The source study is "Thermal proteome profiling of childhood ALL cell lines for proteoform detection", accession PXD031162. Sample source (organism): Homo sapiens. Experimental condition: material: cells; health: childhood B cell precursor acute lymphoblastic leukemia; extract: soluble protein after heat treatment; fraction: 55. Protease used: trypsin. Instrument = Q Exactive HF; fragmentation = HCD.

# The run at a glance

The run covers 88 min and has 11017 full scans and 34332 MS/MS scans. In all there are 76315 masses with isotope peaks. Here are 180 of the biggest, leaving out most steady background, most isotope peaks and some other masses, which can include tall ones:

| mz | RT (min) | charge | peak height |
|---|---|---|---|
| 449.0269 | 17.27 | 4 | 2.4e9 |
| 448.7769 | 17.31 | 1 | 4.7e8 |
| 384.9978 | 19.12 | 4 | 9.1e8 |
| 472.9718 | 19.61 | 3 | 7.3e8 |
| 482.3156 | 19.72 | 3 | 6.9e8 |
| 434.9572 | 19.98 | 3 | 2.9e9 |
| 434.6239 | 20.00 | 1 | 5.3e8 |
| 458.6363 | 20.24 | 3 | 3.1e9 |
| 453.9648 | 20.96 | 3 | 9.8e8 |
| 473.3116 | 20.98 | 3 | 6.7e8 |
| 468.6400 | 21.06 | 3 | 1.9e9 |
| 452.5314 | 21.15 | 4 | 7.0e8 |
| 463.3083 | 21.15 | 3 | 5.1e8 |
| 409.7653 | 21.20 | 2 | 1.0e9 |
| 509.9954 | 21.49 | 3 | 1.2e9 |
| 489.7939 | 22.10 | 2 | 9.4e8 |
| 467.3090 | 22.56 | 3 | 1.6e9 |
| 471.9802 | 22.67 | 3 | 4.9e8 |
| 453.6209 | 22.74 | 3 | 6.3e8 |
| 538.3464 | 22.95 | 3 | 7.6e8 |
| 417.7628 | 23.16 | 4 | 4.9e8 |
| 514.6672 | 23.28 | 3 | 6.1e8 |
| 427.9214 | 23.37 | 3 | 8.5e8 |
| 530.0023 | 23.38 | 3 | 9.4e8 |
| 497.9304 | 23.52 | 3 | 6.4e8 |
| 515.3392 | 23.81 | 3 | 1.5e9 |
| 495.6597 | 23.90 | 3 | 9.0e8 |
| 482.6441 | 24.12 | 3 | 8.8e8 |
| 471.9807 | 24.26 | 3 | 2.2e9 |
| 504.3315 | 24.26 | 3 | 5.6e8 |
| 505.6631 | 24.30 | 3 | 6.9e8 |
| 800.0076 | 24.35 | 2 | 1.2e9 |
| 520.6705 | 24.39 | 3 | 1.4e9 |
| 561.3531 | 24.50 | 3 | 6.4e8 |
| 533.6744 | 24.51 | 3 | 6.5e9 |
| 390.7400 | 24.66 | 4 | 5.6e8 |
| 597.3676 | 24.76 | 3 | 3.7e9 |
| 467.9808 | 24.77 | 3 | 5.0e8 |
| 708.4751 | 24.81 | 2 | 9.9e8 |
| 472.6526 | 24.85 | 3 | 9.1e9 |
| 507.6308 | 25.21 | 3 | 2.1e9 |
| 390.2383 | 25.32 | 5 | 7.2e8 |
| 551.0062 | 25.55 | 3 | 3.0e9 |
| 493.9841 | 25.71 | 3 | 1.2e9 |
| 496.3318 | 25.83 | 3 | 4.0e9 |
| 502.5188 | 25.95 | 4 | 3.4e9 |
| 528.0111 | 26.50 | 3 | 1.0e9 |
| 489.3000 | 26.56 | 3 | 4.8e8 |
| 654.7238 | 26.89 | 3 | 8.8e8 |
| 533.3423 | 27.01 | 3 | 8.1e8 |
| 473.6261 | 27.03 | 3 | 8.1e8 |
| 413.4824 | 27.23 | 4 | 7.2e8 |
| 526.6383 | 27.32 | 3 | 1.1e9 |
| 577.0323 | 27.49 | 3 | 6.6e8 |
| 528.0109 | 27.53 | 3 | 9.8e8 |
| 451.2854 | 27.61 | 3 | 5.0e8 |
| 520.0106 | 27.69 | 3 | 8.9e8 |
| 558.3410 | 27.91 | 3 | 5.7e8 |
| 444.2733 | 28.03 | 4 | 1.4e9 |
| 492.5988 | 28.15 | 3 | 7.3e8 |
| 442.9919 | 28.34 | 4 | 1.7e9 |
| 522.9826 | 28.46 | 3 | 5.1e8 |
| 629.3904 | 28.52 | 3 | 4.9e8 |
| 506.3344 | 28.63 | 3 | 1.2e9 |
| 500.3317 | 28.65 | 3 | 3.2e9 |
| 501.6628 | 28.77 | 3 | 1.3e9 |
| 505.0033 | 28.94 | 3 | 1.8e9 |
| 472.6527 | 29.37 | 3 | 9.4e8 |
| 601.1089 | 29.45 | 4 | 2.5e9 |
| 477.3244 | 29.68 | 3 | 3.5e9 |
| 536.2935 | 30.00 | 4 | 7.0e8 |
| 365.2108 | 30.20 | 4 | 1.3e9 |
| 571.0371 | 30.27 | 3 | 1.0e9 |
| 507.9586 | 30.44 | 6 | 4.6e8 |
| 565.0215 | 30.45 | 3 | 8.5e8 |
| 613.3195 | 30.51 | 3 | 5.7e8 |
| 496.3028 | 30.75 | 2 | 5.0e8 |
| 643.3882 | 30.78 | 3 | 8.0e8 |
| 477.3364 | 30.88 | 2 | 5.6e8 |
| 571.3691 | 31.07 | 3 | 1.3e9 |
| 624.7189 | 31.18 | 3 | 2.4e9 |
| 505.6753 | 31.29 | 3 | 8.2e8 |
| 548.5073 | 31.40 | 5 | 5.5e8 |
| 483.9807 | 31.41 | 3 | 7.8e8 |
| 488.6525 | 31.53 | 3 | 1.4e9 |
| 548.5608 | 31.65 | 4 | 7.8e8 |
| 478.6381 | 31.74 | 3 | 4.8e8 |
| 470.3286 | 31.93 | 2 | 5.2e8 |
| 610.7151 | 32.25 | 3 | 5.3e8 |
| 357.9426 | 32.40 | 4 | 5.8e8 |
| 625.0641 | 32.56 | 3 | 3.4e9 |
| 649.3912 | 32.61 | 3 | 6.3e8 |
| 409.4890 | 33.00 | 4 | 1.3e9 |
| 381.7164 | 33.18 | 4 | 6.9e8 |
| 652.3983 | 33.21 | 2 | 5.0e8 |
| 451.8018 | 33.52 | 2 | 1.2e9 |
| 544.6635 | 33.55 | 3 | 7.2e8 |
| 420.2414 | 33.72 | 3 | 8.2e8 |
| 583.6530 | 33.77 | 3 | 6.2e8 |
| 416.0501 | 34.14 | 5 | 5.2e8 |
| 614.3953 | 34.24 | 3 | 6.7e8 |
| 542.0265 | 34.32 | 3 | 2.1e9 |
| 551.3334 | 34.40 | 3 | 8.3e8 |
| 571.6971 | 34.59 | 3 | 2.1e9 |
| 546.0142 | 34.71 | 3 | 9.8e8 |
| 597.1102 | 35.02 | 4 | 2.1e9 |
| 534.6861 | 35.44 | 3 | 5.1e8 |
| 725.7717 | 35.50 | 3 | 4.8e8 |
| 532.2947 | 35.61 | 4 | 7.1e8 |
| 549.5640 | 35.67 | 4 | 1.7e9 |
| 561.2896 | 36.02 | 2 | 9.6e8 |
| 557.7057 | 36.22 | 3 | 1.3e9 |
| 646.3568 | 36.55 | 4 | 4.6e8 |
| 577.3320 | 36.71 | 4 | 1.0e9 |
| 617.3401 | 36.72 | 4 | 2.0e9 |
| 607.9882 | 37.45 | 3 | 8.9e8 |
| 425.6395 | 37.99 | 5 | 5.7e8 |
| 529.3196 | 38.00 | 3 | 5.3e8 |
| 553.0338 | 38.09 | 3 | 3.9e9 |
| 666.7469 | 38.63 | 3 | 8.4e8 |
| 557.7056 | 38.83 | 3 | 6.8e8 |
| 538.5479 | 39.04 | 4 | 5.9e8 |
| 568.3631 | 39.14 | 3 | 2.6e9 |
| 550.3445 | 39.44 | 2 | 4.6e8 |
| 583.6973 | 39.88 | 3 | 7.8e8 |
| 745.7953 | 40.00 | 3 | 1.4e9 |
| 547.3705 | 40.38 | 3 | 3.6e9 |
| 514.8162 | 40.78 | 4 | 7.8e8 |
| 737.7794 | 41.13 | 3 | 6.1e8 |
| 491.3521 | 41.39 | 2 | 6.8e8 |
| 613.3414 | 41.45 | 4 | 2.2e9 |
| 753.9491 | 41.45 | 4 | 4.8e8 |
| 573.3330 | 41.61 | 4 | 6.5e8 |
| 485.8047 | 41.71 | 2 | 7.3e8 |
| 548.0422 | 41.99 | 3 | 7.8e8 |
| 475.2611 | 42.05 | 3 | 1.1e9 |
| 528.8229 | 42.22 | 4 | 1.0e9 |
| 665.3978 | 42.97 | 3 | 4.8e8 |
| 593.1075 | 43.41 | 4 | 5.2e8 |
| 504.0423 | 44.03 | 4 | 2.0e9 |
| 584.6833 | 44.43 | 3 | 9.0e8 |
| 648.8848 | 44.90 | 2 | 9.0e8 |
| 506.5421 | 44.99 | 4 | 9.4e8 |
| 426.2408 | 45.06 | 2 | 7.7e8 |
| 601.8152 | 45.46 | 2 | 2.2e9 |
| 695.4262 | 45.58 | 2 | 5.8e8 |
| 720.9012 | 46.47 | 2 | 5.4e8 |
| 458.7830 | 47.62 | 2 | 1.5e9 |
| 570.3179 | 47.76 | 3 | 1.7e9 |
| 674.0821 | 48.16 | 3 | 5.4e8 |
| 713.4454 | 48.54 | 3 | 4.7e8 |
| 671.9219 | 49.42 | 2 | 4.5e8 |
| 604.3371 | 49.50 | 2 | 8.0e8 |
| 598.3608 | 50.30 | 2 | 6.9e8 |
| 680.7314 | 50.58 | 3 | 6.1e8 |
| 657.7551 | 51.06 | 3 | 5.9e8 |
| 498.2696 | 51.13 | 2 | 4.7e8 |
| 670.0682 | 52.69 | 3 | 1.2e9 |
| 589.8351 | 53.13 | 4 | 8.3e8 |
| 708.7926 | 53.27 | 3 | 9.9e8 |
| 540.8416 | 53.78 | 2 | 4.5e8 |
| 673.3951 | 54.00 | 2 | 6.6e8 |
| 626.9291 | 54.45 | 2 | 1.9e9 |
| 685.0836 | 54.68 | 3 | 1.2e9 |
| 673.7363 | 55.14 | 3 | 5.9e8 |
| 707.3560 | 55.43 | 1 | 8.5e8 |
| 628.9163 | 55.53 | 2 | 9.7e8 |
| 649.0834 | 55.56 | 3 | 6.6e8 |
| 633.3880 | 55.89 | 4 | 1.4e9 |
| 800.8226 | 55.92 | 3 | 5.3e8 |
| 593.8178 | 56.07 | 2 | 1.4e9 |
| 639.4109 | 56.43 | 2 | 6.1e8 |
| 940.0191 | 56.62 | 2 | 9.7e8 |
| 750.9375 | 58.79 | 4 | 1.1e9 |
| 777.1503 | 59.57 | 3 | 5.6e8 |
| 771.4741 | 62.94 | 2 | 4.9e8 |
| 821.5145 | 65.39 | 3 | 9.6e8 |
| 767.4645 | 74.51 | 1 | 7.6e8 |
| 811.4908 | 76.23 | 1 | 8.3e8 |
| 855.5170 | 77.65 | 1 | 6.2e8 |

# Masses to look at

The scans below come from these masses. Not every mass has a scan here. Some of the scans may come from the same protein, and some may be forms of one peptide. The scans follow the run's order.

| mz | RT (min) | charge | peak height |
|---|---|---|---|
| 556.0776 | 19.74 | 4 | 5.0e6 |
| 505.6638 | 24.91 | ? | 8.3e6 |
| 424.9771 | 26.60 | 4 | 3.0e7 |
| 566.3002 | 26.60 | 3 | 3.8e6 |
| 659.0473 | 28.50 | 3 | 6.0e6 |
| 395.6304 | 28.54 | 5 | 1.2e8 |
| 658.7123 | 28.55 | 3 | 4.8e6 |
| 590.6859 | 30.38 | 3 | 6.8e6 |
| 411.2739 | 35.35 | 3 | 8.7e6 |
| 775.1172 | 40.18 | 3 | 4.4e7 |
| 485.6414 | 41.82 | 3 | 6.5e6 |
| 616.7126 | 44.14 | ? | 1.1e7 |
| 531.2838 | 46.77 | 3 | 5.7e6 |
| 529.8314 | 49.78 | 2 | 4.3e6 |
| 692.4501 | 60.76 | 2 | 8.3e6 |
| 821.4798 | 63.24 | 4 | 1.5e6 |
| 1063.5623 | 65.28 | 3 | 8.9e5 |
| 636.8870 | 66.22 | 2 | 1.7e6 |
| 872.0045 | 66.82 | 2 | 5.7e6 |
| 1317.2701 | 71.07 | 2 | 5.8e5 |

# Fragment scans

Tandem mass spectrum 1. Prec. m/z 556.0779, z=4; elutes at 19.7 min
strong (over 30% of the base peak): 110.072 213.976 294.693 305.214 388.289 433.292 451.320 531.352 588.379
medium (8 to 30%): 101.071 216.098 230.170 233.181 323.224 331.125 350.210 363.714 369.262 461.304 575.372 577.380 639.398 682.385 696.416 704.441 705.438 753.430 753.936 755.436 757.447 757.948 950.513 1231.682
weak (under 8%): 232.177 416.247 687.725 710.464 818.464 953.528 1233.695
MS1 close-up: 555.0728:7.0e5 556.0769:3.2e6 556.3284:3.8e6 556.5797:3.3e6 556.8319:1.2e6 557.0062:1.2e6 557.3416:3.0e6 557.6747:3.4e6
Putative IDs:
#1 [TMTpro]-K[TMTpro]QPVSQDNQHK[TMTpro]	99%
Source protein: CASP8-associated protein 2 (CASP8AP2, Q9UKL3)
Ions assigned: y1 = 451.32 | immonium H = 110.07 | y2 = 588.38 | b2^2 = 433.29 | tag ion = 305.21 | y2^2 = 294.69 | b4^2 = 531.35 | b7^2 = 696.42 | immonium Q = 101.07 | b1^2 = 369.26 | y3-NH3^2 = 350.21 | b8^2 = 753.43 | SQ internal = 216.10 | SQD internal = 331.13

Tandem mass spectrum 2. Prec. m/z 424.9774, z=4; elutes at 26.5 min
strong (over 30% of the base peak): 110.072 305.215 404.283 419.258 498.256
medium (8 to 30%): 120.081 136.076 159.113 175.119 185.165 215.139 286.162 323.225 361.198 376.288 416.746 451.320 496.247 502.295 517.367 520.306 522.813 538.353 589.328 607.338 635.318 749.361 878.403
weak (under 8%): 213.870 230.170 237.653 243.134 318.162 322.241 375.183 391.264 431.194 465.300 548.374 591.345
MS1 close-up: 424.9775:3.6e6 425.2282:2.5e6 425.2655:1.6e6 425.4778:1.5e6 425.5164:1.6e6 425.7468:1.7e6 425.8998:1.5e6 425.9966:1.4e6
Putative IDs:
#1 [TMTpro]-NTSVLENHHWR	99%
Source protein: High affinity 3',5'-cyclic-AMP phosphodiesterase 7A (PDE7A, Q13946)
Ions assigned: immonium H = 110.07 | tag ion = 305.22 | b1 = 419.26 | y3 = 498.26 | y2 = 361.20 | b2 = 520.31 | y1 = 175.12 | y7^2 = 496.25 | y6 = 878.40 | y5 = 749.36 | y4 = 635.32 | b3-H2O = 589.33 | b2-H2O = 502.30 | b3 = 607.34 | LE-CO internal = 215.14 | y6-NH3^2 = 431.19 | LE internal = 243.13 | a1 = 391.26 | y5^2 = 375.18 | y4^2 = 318.16

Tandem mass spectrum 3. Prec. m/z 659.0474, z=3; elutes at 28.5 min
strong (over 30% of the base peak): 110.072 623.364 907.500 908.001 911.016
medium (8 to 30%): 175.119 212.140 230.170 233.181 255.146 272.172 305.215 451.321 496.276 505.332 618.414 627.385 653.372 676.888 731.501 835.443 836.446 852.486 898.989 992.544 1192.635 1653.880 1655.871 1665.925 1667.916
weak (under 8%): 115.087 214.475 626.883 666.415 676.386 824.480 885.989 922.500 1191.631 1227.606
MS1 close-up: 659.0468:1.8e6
Putative IDs:
#1 [TMTpro]-TVIIHDRPDITHPR isolated at M+1	99%
Source protein: SAFB-like transcription modulator (SLTM, Q9NWH9)
Ions assigned: immonium H = 110.07 | y5 = 623.36 | y2 = 272.17 | y2-NH3 = 255.15 | b9^2 iso1 = 676.89 | y8^2 = 496.28 | tag ion = 305.22 | y7 iso1 = 836.45 | y1 = 175.12 | y7 = 835.44 | b3 = 618.41 | b2 = 505.33 | b4 = 731.50 | b9^2 = 676.39

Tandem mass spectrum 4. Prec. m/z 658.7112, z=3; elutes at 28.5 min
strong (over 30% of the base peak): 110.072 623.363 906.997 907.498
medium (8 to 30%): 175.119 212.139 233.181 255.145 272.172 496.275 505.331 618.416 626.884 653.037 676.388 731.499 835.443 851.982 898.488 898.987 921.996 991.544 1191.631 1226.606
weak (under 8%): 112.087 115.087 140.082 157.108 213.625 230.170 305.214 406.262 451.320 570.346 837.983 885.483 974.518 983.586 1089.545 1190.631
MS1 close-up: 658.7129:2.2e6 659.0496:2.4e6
Putative IDs:
#1 [TMTpro]-TVIIHDRPDITHPR	99%
Source protein: SAFB-like transcription modulator (SLTM, Q9NWH9)
Ions assigned: y5 = 623.36 | immonium H = 110.07 | y2 = 272.17 | y7 = 835.44 | y2-NH3 = 255.15 | y8^2 = 496.28 | b9^2 = 676.39 | y1 = 175.12 | b3 = 618.42 | b4 = 731.50 | precursor-NH3^3 = 653.04 | b2 = 505.33 | y8 = 991.54 | b12^2 = 851.98 | y10-NH3 = 1226.61 | immonium R-NH3 = 112.09 | b6 = 983.59 | b1 = 406.26 | tag ion = 305.21 | y1-H2O = 157.11 | y8-NH3 = 974.52 | y9-NH3 = 1089.55 | b7^2 = 570.35

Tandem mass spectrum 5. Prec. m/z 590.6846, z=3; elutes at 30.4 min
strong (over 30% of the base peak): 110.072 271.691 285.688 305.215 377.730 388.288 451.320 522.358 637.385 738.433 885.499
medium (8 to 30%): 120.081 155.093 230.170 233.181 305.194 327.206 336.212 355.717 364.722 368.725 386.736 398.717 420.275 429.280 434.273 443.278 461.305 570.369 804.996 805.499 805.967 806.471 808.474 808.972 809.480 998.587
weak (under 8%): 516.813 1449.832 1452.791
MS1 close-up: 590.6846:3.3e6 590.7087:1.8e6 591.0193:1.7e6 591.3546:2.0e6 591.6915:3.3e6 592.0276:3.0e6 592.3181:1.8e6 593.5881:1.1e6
Putative IDs:
#1 HK[TMTpro]TTIFTDAK[TMTpro]	99%
Source protein: Elongin-B (ELOB, Q15370)
Ions assigned: immonium H = 110.07 | b2^2 = 285.69 | y1 = 451.32 | y2 = 522.36 | b4-H2O^2 = 377.73 | y4 = 738.43 | y5 = 885.50 | tag ion = 305.22 | y3 = 637.39 | b3^2 = 336.21 | b4^2 = 386.74 | b2 = 570.37 | b5-H2O^2 = 434.27 | b5^2 = 443.28 | b3-H2O^2 = 327.21 | y6 = 998.59 | immonium F = 120.08 | b6^2 = 516.81

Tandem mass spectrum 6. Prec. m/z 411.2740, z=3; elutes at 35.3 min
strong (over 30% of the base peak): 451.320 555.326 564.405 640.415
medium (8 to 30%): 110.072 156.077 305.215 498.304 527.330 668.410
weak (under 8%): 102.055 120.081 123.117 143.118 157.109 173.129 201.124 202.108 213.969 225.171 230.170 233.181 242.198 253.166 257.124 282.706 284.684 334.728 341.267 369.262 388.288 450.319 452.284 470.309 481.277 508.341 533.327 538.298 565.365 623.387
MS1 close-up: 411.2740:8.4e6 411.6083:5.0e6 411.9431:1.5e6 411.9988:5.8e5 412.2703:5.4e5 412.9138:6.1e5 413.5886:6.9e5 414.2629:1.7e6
Putative IDs:
#1 RIVEGILK[TMTpro]	99%
Source protein: Elongin-B (ELOB, Q15370)
Ions assigned: y1 = 451.32 | b5 = 555.33 | a6 = 640.42 | y2 = 564.41 | b6 = 668.41 | b4 = 498.30 | a5 = 527.33 | tag ion = 305.22 | b3 = 369.26 | b5-NH3 = 538.30 | y2^2 = 282.71 | a4 = 470.31 | b4-NH3 = 481.28 | a2 = 242.20 | b2-NH3 = 253.17 | immonium E = 102.06 | a3 = 341.27

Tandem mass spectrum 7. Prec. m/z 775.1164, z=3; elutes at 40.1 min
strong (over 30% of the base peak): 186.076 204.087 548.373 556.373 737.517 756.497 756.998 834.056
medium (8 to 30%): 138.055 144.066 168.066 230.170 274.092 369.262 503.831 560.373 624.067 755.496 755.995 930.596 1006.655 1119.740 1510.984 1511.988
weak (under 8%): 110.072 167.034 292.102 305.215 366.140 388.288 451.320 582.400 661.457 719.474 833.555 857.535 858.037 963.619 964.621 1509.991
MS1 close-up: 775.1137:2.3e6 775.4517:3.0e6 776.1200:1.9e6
Putative IDs:
#1 [TMTpro]-K[TMTpro]PT[Glycan:O-HexNAc1Hex1NeuAc1]AIPK[TMTpro]	90%
Source protein: CD99 antigen (CD99, P14209)
Ions assigned: Y0^2 = 834.06 | Y0^3 = 556.37 | y2 = 548.37 | HexNAc-H2O oxonium = 186.08 | HexNAc oxonium = 204.09 | b1 = 737.52 | y6 = 930.60 | b5 = 1119.74 | HexNAc fragment oxonium = 144.07 | NeuAc-H2O oxonium = 274.09 | HexNAc fragment oxonium = 138.06 | b5^2 = 560.37 | b1^2 = 369.26 | Y1^3 = 624.07 | HexNAc-2H2O oxonium = 168.07 | b4 = 1006.66 | b4^2 = 503.83 | y1 = 451.32 | HexHexNAc oxonium = 366.14 | tag ion = 305.22 | NeuAc oxonium = 292.10 | y3 = 661.46

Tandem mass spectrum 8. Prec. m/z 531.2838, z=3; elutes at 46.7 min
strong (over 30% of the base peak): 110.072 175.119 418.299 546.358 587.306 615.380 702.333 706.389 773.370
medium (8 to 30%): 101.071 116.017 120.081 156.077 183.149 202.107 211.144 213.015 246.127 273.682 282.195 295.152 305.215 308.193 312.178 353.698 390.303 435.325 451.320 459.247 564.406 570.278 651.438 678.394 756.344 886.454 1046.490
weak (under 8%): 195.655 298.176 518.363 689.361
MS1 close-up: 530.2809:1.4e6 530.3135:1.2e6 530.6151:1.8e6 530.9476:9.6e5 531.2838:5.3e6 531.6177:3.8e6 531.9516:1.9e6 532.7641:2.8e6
Putative IDs:
#1 [TMTpro]-LQC[Carbamidomethyl]IADQFHR	99%
Source protein: Bcl-2-modifying factor (BMF, Q96LC9)
Ions assigned: b1 = 418.30 | b2 = 546.36 | y6 = 773.37 | b3 = 706.39 | y4 = 587.31 | y1 = 175.12 | y5 = 702.33 | immonium H = 110.07 | tag ion = 305.22 | immonium Q = 101.07 | a3 = 678.39 | immonium F = 120.08 | a1 = 390.30 | y3 = 459.25 | y7 = 886.45 | y2 = 312.18 | y4-NH3 = 570.28 | y2-NH3 = 295.15 | y8 = 1046.49 | y6-NH3 = 756.34 | b3-NH3 = 689.36 | a2 = 518.36

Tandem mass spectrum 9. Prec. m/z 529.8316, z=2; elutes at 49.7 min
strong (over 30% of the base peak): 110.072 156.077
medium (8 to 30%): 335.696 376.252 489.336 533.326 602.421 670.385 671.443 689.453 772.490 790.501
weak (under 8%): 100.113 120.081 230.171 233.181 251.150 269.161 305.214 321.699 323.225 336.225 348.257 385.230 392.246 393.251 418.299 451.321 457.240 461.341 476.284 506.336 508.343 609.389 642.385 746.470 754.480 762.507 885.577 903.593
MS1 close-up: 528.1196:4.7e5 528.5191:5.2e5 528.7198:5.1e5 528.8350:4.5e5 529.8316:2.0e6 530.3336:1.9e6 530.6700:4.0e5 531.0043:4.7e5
Putative IDs:
#1 [TMTpro]-ALLSTLH	99%
Source protein: Cyclin-G-associated kinase (GAK, O14976)
Ions assigned: y1 = 156.08 | immonium H = 110.07 | b2 = 489.34 | b5-H2O = 772.49 | b3 = 602.42 | b1 = 376.25 | b4 = 689.45 | b5 = 790.50 | b4-H2O = 671.44 | y2 = 269.16 | tag ion = 305.21 | a5 = 762.51 | b6-H2O = 885.58 | y2-H2O = 251.15 | a1 = 348.26 | y4 = 457.24 | a2 = 461.34 | b6 = 903.59

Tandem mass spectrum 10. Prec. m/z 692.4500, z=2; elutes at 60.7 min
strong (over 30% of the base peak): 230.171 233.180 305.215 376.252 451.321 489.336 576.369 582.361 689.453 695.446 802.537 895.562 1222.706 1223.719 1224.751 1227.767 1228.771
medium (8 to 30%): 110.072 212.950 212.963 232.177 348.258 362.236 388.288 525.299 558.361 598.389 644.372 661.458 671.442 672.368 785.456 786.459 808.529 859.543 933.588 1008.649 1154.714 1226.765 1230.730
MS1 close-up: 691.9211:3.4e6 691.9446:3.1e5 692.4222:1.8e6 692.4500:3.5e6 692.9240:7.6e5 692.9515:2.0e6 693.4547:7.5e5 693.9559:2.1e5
Putative IDs:
#1 [TMTpro]-AISFIPK[TMTpro]	55%
#2 [TMTpro]-IASFIPK[TMTpro]	20%
These differ by one swap of neighbours.
Ions assigned under the best match: y1 = 451.32 | b1 = 376.25 | b3 = 576.37 | b2 = 489.34 | tag ion = 305.22 | y5 = 895.56 | a1 = 348.26 | y3 = 661.46 | b3-H2O = 558.36 | y6 = 1008.65 | y4 = 808.53

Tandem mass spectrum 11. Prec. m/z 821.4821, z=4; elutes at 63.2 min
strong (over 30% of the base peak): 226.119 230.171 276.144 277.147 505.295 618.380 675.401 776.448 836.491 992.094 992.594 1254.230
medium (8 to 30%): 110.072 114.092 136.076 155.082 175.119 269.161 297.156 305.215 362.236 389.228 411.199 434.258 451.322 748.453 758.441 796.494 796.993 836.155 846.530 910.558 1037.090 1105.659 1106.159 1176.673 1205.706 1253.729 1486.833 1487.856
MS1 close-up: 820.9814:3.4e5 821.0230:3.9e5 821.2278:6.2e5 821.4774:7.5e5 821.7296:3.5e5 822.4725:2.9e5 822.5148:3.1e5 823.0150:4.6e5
Putative IDs:
#1 [TMTpro]-EALGTPGAANLYQVFIK[TMTpro]YK[TMTpro]ER isolated at M+2	75%
#2 [TMTpro]-EALGTPGAANLYQ[Deamidated]VFIK[TMTpro]YK[TMTpro]ER isolated at M+1	10%
A deamidated peptide is hard to tell from a heavier isotope of the unmodified one.
Source protein: Proto-oncogene vav (VAV1, P15498)
Ions assigned under the best match: b5 = 776.45 | b4 = 675.40 | b2 = 505.30 | PGA internal = 226.12 | b3 = 618.38 | b5-H2O = 758.44 | b1 = 434.26 | tag ion = 305.22 | PGAAN internal = 411.20 | PGAA internal = 297.16 | y7^2 iso1 = 796.99 | a5 = 748.45 | y1 = 175.12 | immonium Y = 136.08 | y7^2 = 796.49

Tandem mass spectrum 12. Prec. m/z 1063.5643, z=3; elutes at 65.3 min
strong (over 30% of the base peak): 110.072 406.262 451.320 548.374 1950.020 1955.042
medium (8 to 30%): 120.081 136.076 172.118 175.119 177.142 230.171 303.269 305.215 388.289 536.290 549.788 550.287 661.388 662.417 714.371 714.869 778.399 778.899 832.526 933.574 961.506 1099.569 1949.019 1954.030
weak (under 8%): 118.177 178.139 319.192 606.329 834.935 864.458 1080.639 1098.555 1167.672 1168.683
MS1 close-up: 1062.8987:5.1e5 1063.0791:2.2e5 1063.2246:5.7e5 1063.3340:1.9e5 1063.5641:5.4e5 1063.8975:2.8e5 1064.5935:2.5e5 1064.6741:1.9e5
Putative IDs:
#1 [TMTpro]-TPGTWNHITDQIGM[Oxidation]FSFTGLNPK[TMTpro] isolated at M+2	99%
Source protein: Aspartate aminotransferase, cytoplasmic (GOT1, P17174)
Ions assigned: y2 = 548.37 | immonium H = 110.07 | b1 = 406.26 | y1 = 451.32 | y3 = 662.42 | b6 = 961.51 | b7^2 iso1 = 550.29 | tag ion = 305.22 | b7^2 = 549.79 | y6 = 933.57 | b11^2 iso1 = 778.90 | y5 = 832.53 | b10^2 iso1 = 714.87 | b10^2 = 714.37 | immonium F = 120.08 | b11^2 = 778.40 | b4 = 661.39 | y8 iso1 = 1168.68 | b8^2 = 606.33 | y7 = 1080.64 | y8 = 1167.67 | b12^2 = 834.94 | b7 = 1098.56

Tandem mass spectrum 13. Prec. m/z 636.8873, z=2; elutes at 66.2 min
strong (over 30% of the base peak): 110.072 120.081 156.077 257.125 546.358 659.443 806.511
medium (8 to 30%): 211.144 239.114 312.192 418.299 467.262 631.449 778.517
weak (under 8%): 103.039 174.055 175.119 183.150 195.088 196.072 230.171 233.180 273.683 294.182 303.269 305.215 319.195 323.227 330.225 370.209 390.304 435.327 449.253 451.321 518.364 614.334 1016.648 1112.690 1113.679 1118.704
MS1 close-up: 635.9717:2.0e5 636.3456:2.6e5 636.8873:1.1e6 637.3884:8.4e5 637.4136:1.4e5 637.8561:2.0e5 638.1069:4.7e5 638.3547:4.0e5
Putative IDs:
#1 [TMTpro]-LQLFPLTH	99%
Source protein: Bcl-2-modifying factor (BMF, Q96LC9)
Ions assigned: y1 = 156.08 | b3 = 659.44 | b4 = 806.51 | b2 = 546.36 | y2 = 257.13 | immonium H = 110.07 | immonium F = 120.08 | y2-H2O = 239.11 | b1 = 418.30 | y4 = 467.26 | a4 = 778.52 | PLT internal = 312.19 | a3 = 631.45 | PL internal = 211.14 | PL-CO internal = 183.15 | a1 = 390.30 | tag ion = 305.22 | b6 = 1016.65 | y4-H2O = 449.25 | y3 = 370.21 | y5 = 614.33 | PLT-H2O internal = 294.18 | a2 = 518.36

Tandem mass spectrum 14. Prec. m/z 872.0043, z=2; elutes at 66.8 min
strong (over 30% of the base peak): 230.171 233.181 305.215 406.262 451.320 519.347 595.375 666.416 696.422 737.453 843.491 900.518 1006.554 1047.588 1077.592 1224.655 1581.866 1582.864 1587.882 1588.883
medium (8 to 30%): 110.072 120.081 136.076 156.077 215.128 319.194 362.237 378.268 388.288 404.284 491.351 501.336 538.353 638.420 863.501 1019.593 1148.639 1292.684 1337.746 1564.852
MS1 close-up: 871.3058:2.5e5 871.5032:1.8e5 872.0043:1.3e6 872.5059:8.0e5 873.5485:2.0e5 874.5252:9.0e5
Putative IDs:
#1 [TMTpro]-TIFAYFTGSK[TMTpro]	99%
Source protein: Thioredoxin domain-containing protein 17 (TXNDC17, Q9BRA2)
Ions assigned: b1 = 406.26 | b4 = 737.45 | b2 = 519.35 | y3 = 595.38 | b3 = 666.42 | y4 = 696.42 | b5 = 900.52 | y5 = 843.49 | tag ion = 305.22 | y6 = 1006.55 | y1 = 451.32 | y8 = 1224.66 | y7 = 1077.59 | b6 = 1047.59 | b7 = 1148.64 | y2 = 538.35 | immonium F = 120.08 | a3 = 638.42 | b2-H2O = 501.34 | a2 = 491.35 | immonium Y = 136.08 | y9 = 1337.75 | a1 = 378.27 | a6 = 1019.59 | b9 = 1292.68

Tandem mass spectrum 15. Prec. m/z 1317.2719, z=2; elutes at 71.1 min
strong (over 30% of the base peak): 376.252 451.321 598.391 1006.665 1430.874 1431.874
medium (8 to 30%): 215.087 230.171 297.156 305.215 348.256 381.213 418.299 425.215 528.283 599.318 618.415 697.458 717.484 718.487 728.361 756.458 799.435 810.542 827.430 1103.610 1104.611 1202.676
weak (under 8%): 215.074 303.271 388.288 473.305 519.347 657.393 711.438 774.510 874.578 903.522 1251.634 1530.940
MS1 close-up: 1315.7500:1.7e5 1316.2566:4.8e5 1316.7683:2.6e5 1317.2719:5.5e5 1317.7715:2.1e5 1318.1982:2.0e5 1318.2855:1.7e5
Putative IDs:
#1 [TMTpro]-APPSVFAEVPQAQPVLVFK[TMTpro] isolated at M+1	70%
#2 [TMTpro]-APPSVFAEVPQAQ[Deamidated]PVLVFK[TMTpro]	15%
#3 [TMTpro]-APPSVFAEVPQ[Deamidated]AQPVLVFK[TMTpro]	10%
A deamidated peptide is hard to tell from a heavier isotope of the unmodified one.
Source protein: Aspartate aminotransferase, cytoplasmic (GOT1, P17174)
Ions assigned under the best match: b1 = 376.25 | y10 iso1 = 1431.87 | y6 = 1006.67 | y2 = 598.39 | y1 = 451.32 | y10 = 1430.87 | b9 = 1202.68 | y3 = 697.46 | a1 = 348.26 | tag ion = 305.22 | b8 iso1 = 1104.61 | y4 = 810.54 | b8 = 1103.61 | PQAQ internal = 425.22 | b5 = 756.46 | PPSV internal = 381.21 | PPSVF internal = 528.28 | PPSVFA internal = 599.32 | PQA internal = 297.16 | b2 = 473.31 | b6 = 903.52 | b4 = 657.39

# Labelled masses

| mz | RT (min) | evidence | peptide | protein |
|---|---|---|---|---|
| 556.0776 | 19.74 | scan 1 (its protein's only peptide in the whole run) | [TMTpro]-K[TMTpro]QPVSQDNQHK[TMTpro] | CASP8AP2 (rests on one peptide) |
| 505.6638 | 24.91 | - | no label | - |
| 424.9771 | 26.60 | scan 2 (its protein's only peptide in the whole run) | [TMTpro]-NTSVLENHHWR | PDE7A (rests on one peptide) |
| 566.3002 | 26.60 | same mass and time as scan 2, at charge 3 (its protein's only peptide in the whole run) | [TMTpro]-NTSVLENHHWR | PDE7A (rests on one peptide) |
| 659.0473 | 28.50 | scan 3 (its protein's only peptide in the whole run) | [TMTpro]-TVIIHDRPDITHPR isolated at M+1 | SLTM (rests on one peptide) |
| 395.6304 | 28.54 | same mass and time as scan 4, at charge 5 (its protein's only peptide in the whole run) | [TMTpro]-TVIIHDRPDITHPR | SLTM (rests on one peptide) |
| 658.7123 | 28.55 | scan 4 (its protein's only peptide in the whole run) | [TMTpro]-TVIIHDRPDITHPR | SLTM (rests on one peptide) |
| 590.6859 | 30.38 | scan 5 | HK[TMTpro]TTIFTDAK[TMTpro] | ELOB |
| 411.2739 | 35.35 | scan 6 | RIVEGILK[TMTpro] | ELOB |
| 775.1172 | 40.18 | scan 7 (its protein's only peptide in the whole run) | [TMTpro]-K[TMTpro]PT[Glycan:O-HexNAc1Hex1NeuAc1]AIPK[TMTpro] | CD99 (rests on one peptide) |
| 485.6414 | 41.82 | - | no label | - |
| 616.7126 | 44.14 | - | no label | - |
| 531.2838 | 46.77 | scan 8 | [TMTpro]-LQC[Carbamidomethyl]IADQFHR | BMF |
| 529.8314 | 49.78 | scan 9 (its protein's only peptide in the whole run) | [TMTpro]-ALLSTLH | GAK (rests on one peptide) |
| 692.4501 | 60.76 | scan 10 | [TMTpro]-AISFIPK[TMTpro] (uncertain) | - |
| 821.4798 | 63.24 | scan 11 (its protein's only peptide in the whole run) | [TMTpro]-EALGTPGAANLYQVFIK[TMTpro]YK[TMTpro]ER isolated at M+2 (uncertain) | VAV1 (rests on one peptide) |
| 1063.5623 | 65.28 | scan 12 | [TMTpro]-TPGTWNHITDQIGM[Oxidation]FSFTGLNPK[TMTpro] isolated at M+2 | GOT1 |
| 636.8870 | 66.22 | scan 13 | [TMTpro]-LQLFPLTH | BMF |
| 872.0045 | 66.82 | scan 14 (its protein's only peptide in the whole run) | [TMTpro]-TIFAYFTGSK[TMTpro] | TXNDC17 (rests on one peptide) |
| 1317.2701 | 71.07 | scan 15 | [TMTpro]-APPSVFAEVPQAQPVLVFK[TMTpro] isolated at M+1 (uncertain) | GOT1 |

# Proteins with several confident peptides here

- Scans 5 and 6: 2 peptides of Elongin-B (ELOB, Q15370). These scans cover residues 10-19 and 29-36 of its 118 residues.
- Scans 8 and 13: 2 peptides of Bcl-2-modifying factor (BMF, Q96LC9). These scans cover residues 47-54 and 137-146 of its 184 residues.
- Scans 12 and 15: 2 peptides of Aspartate aminotransferase, cytoplasmic (GOT1, P17174). These scans cover residues 2-20 and 347-369 of its 413 residues.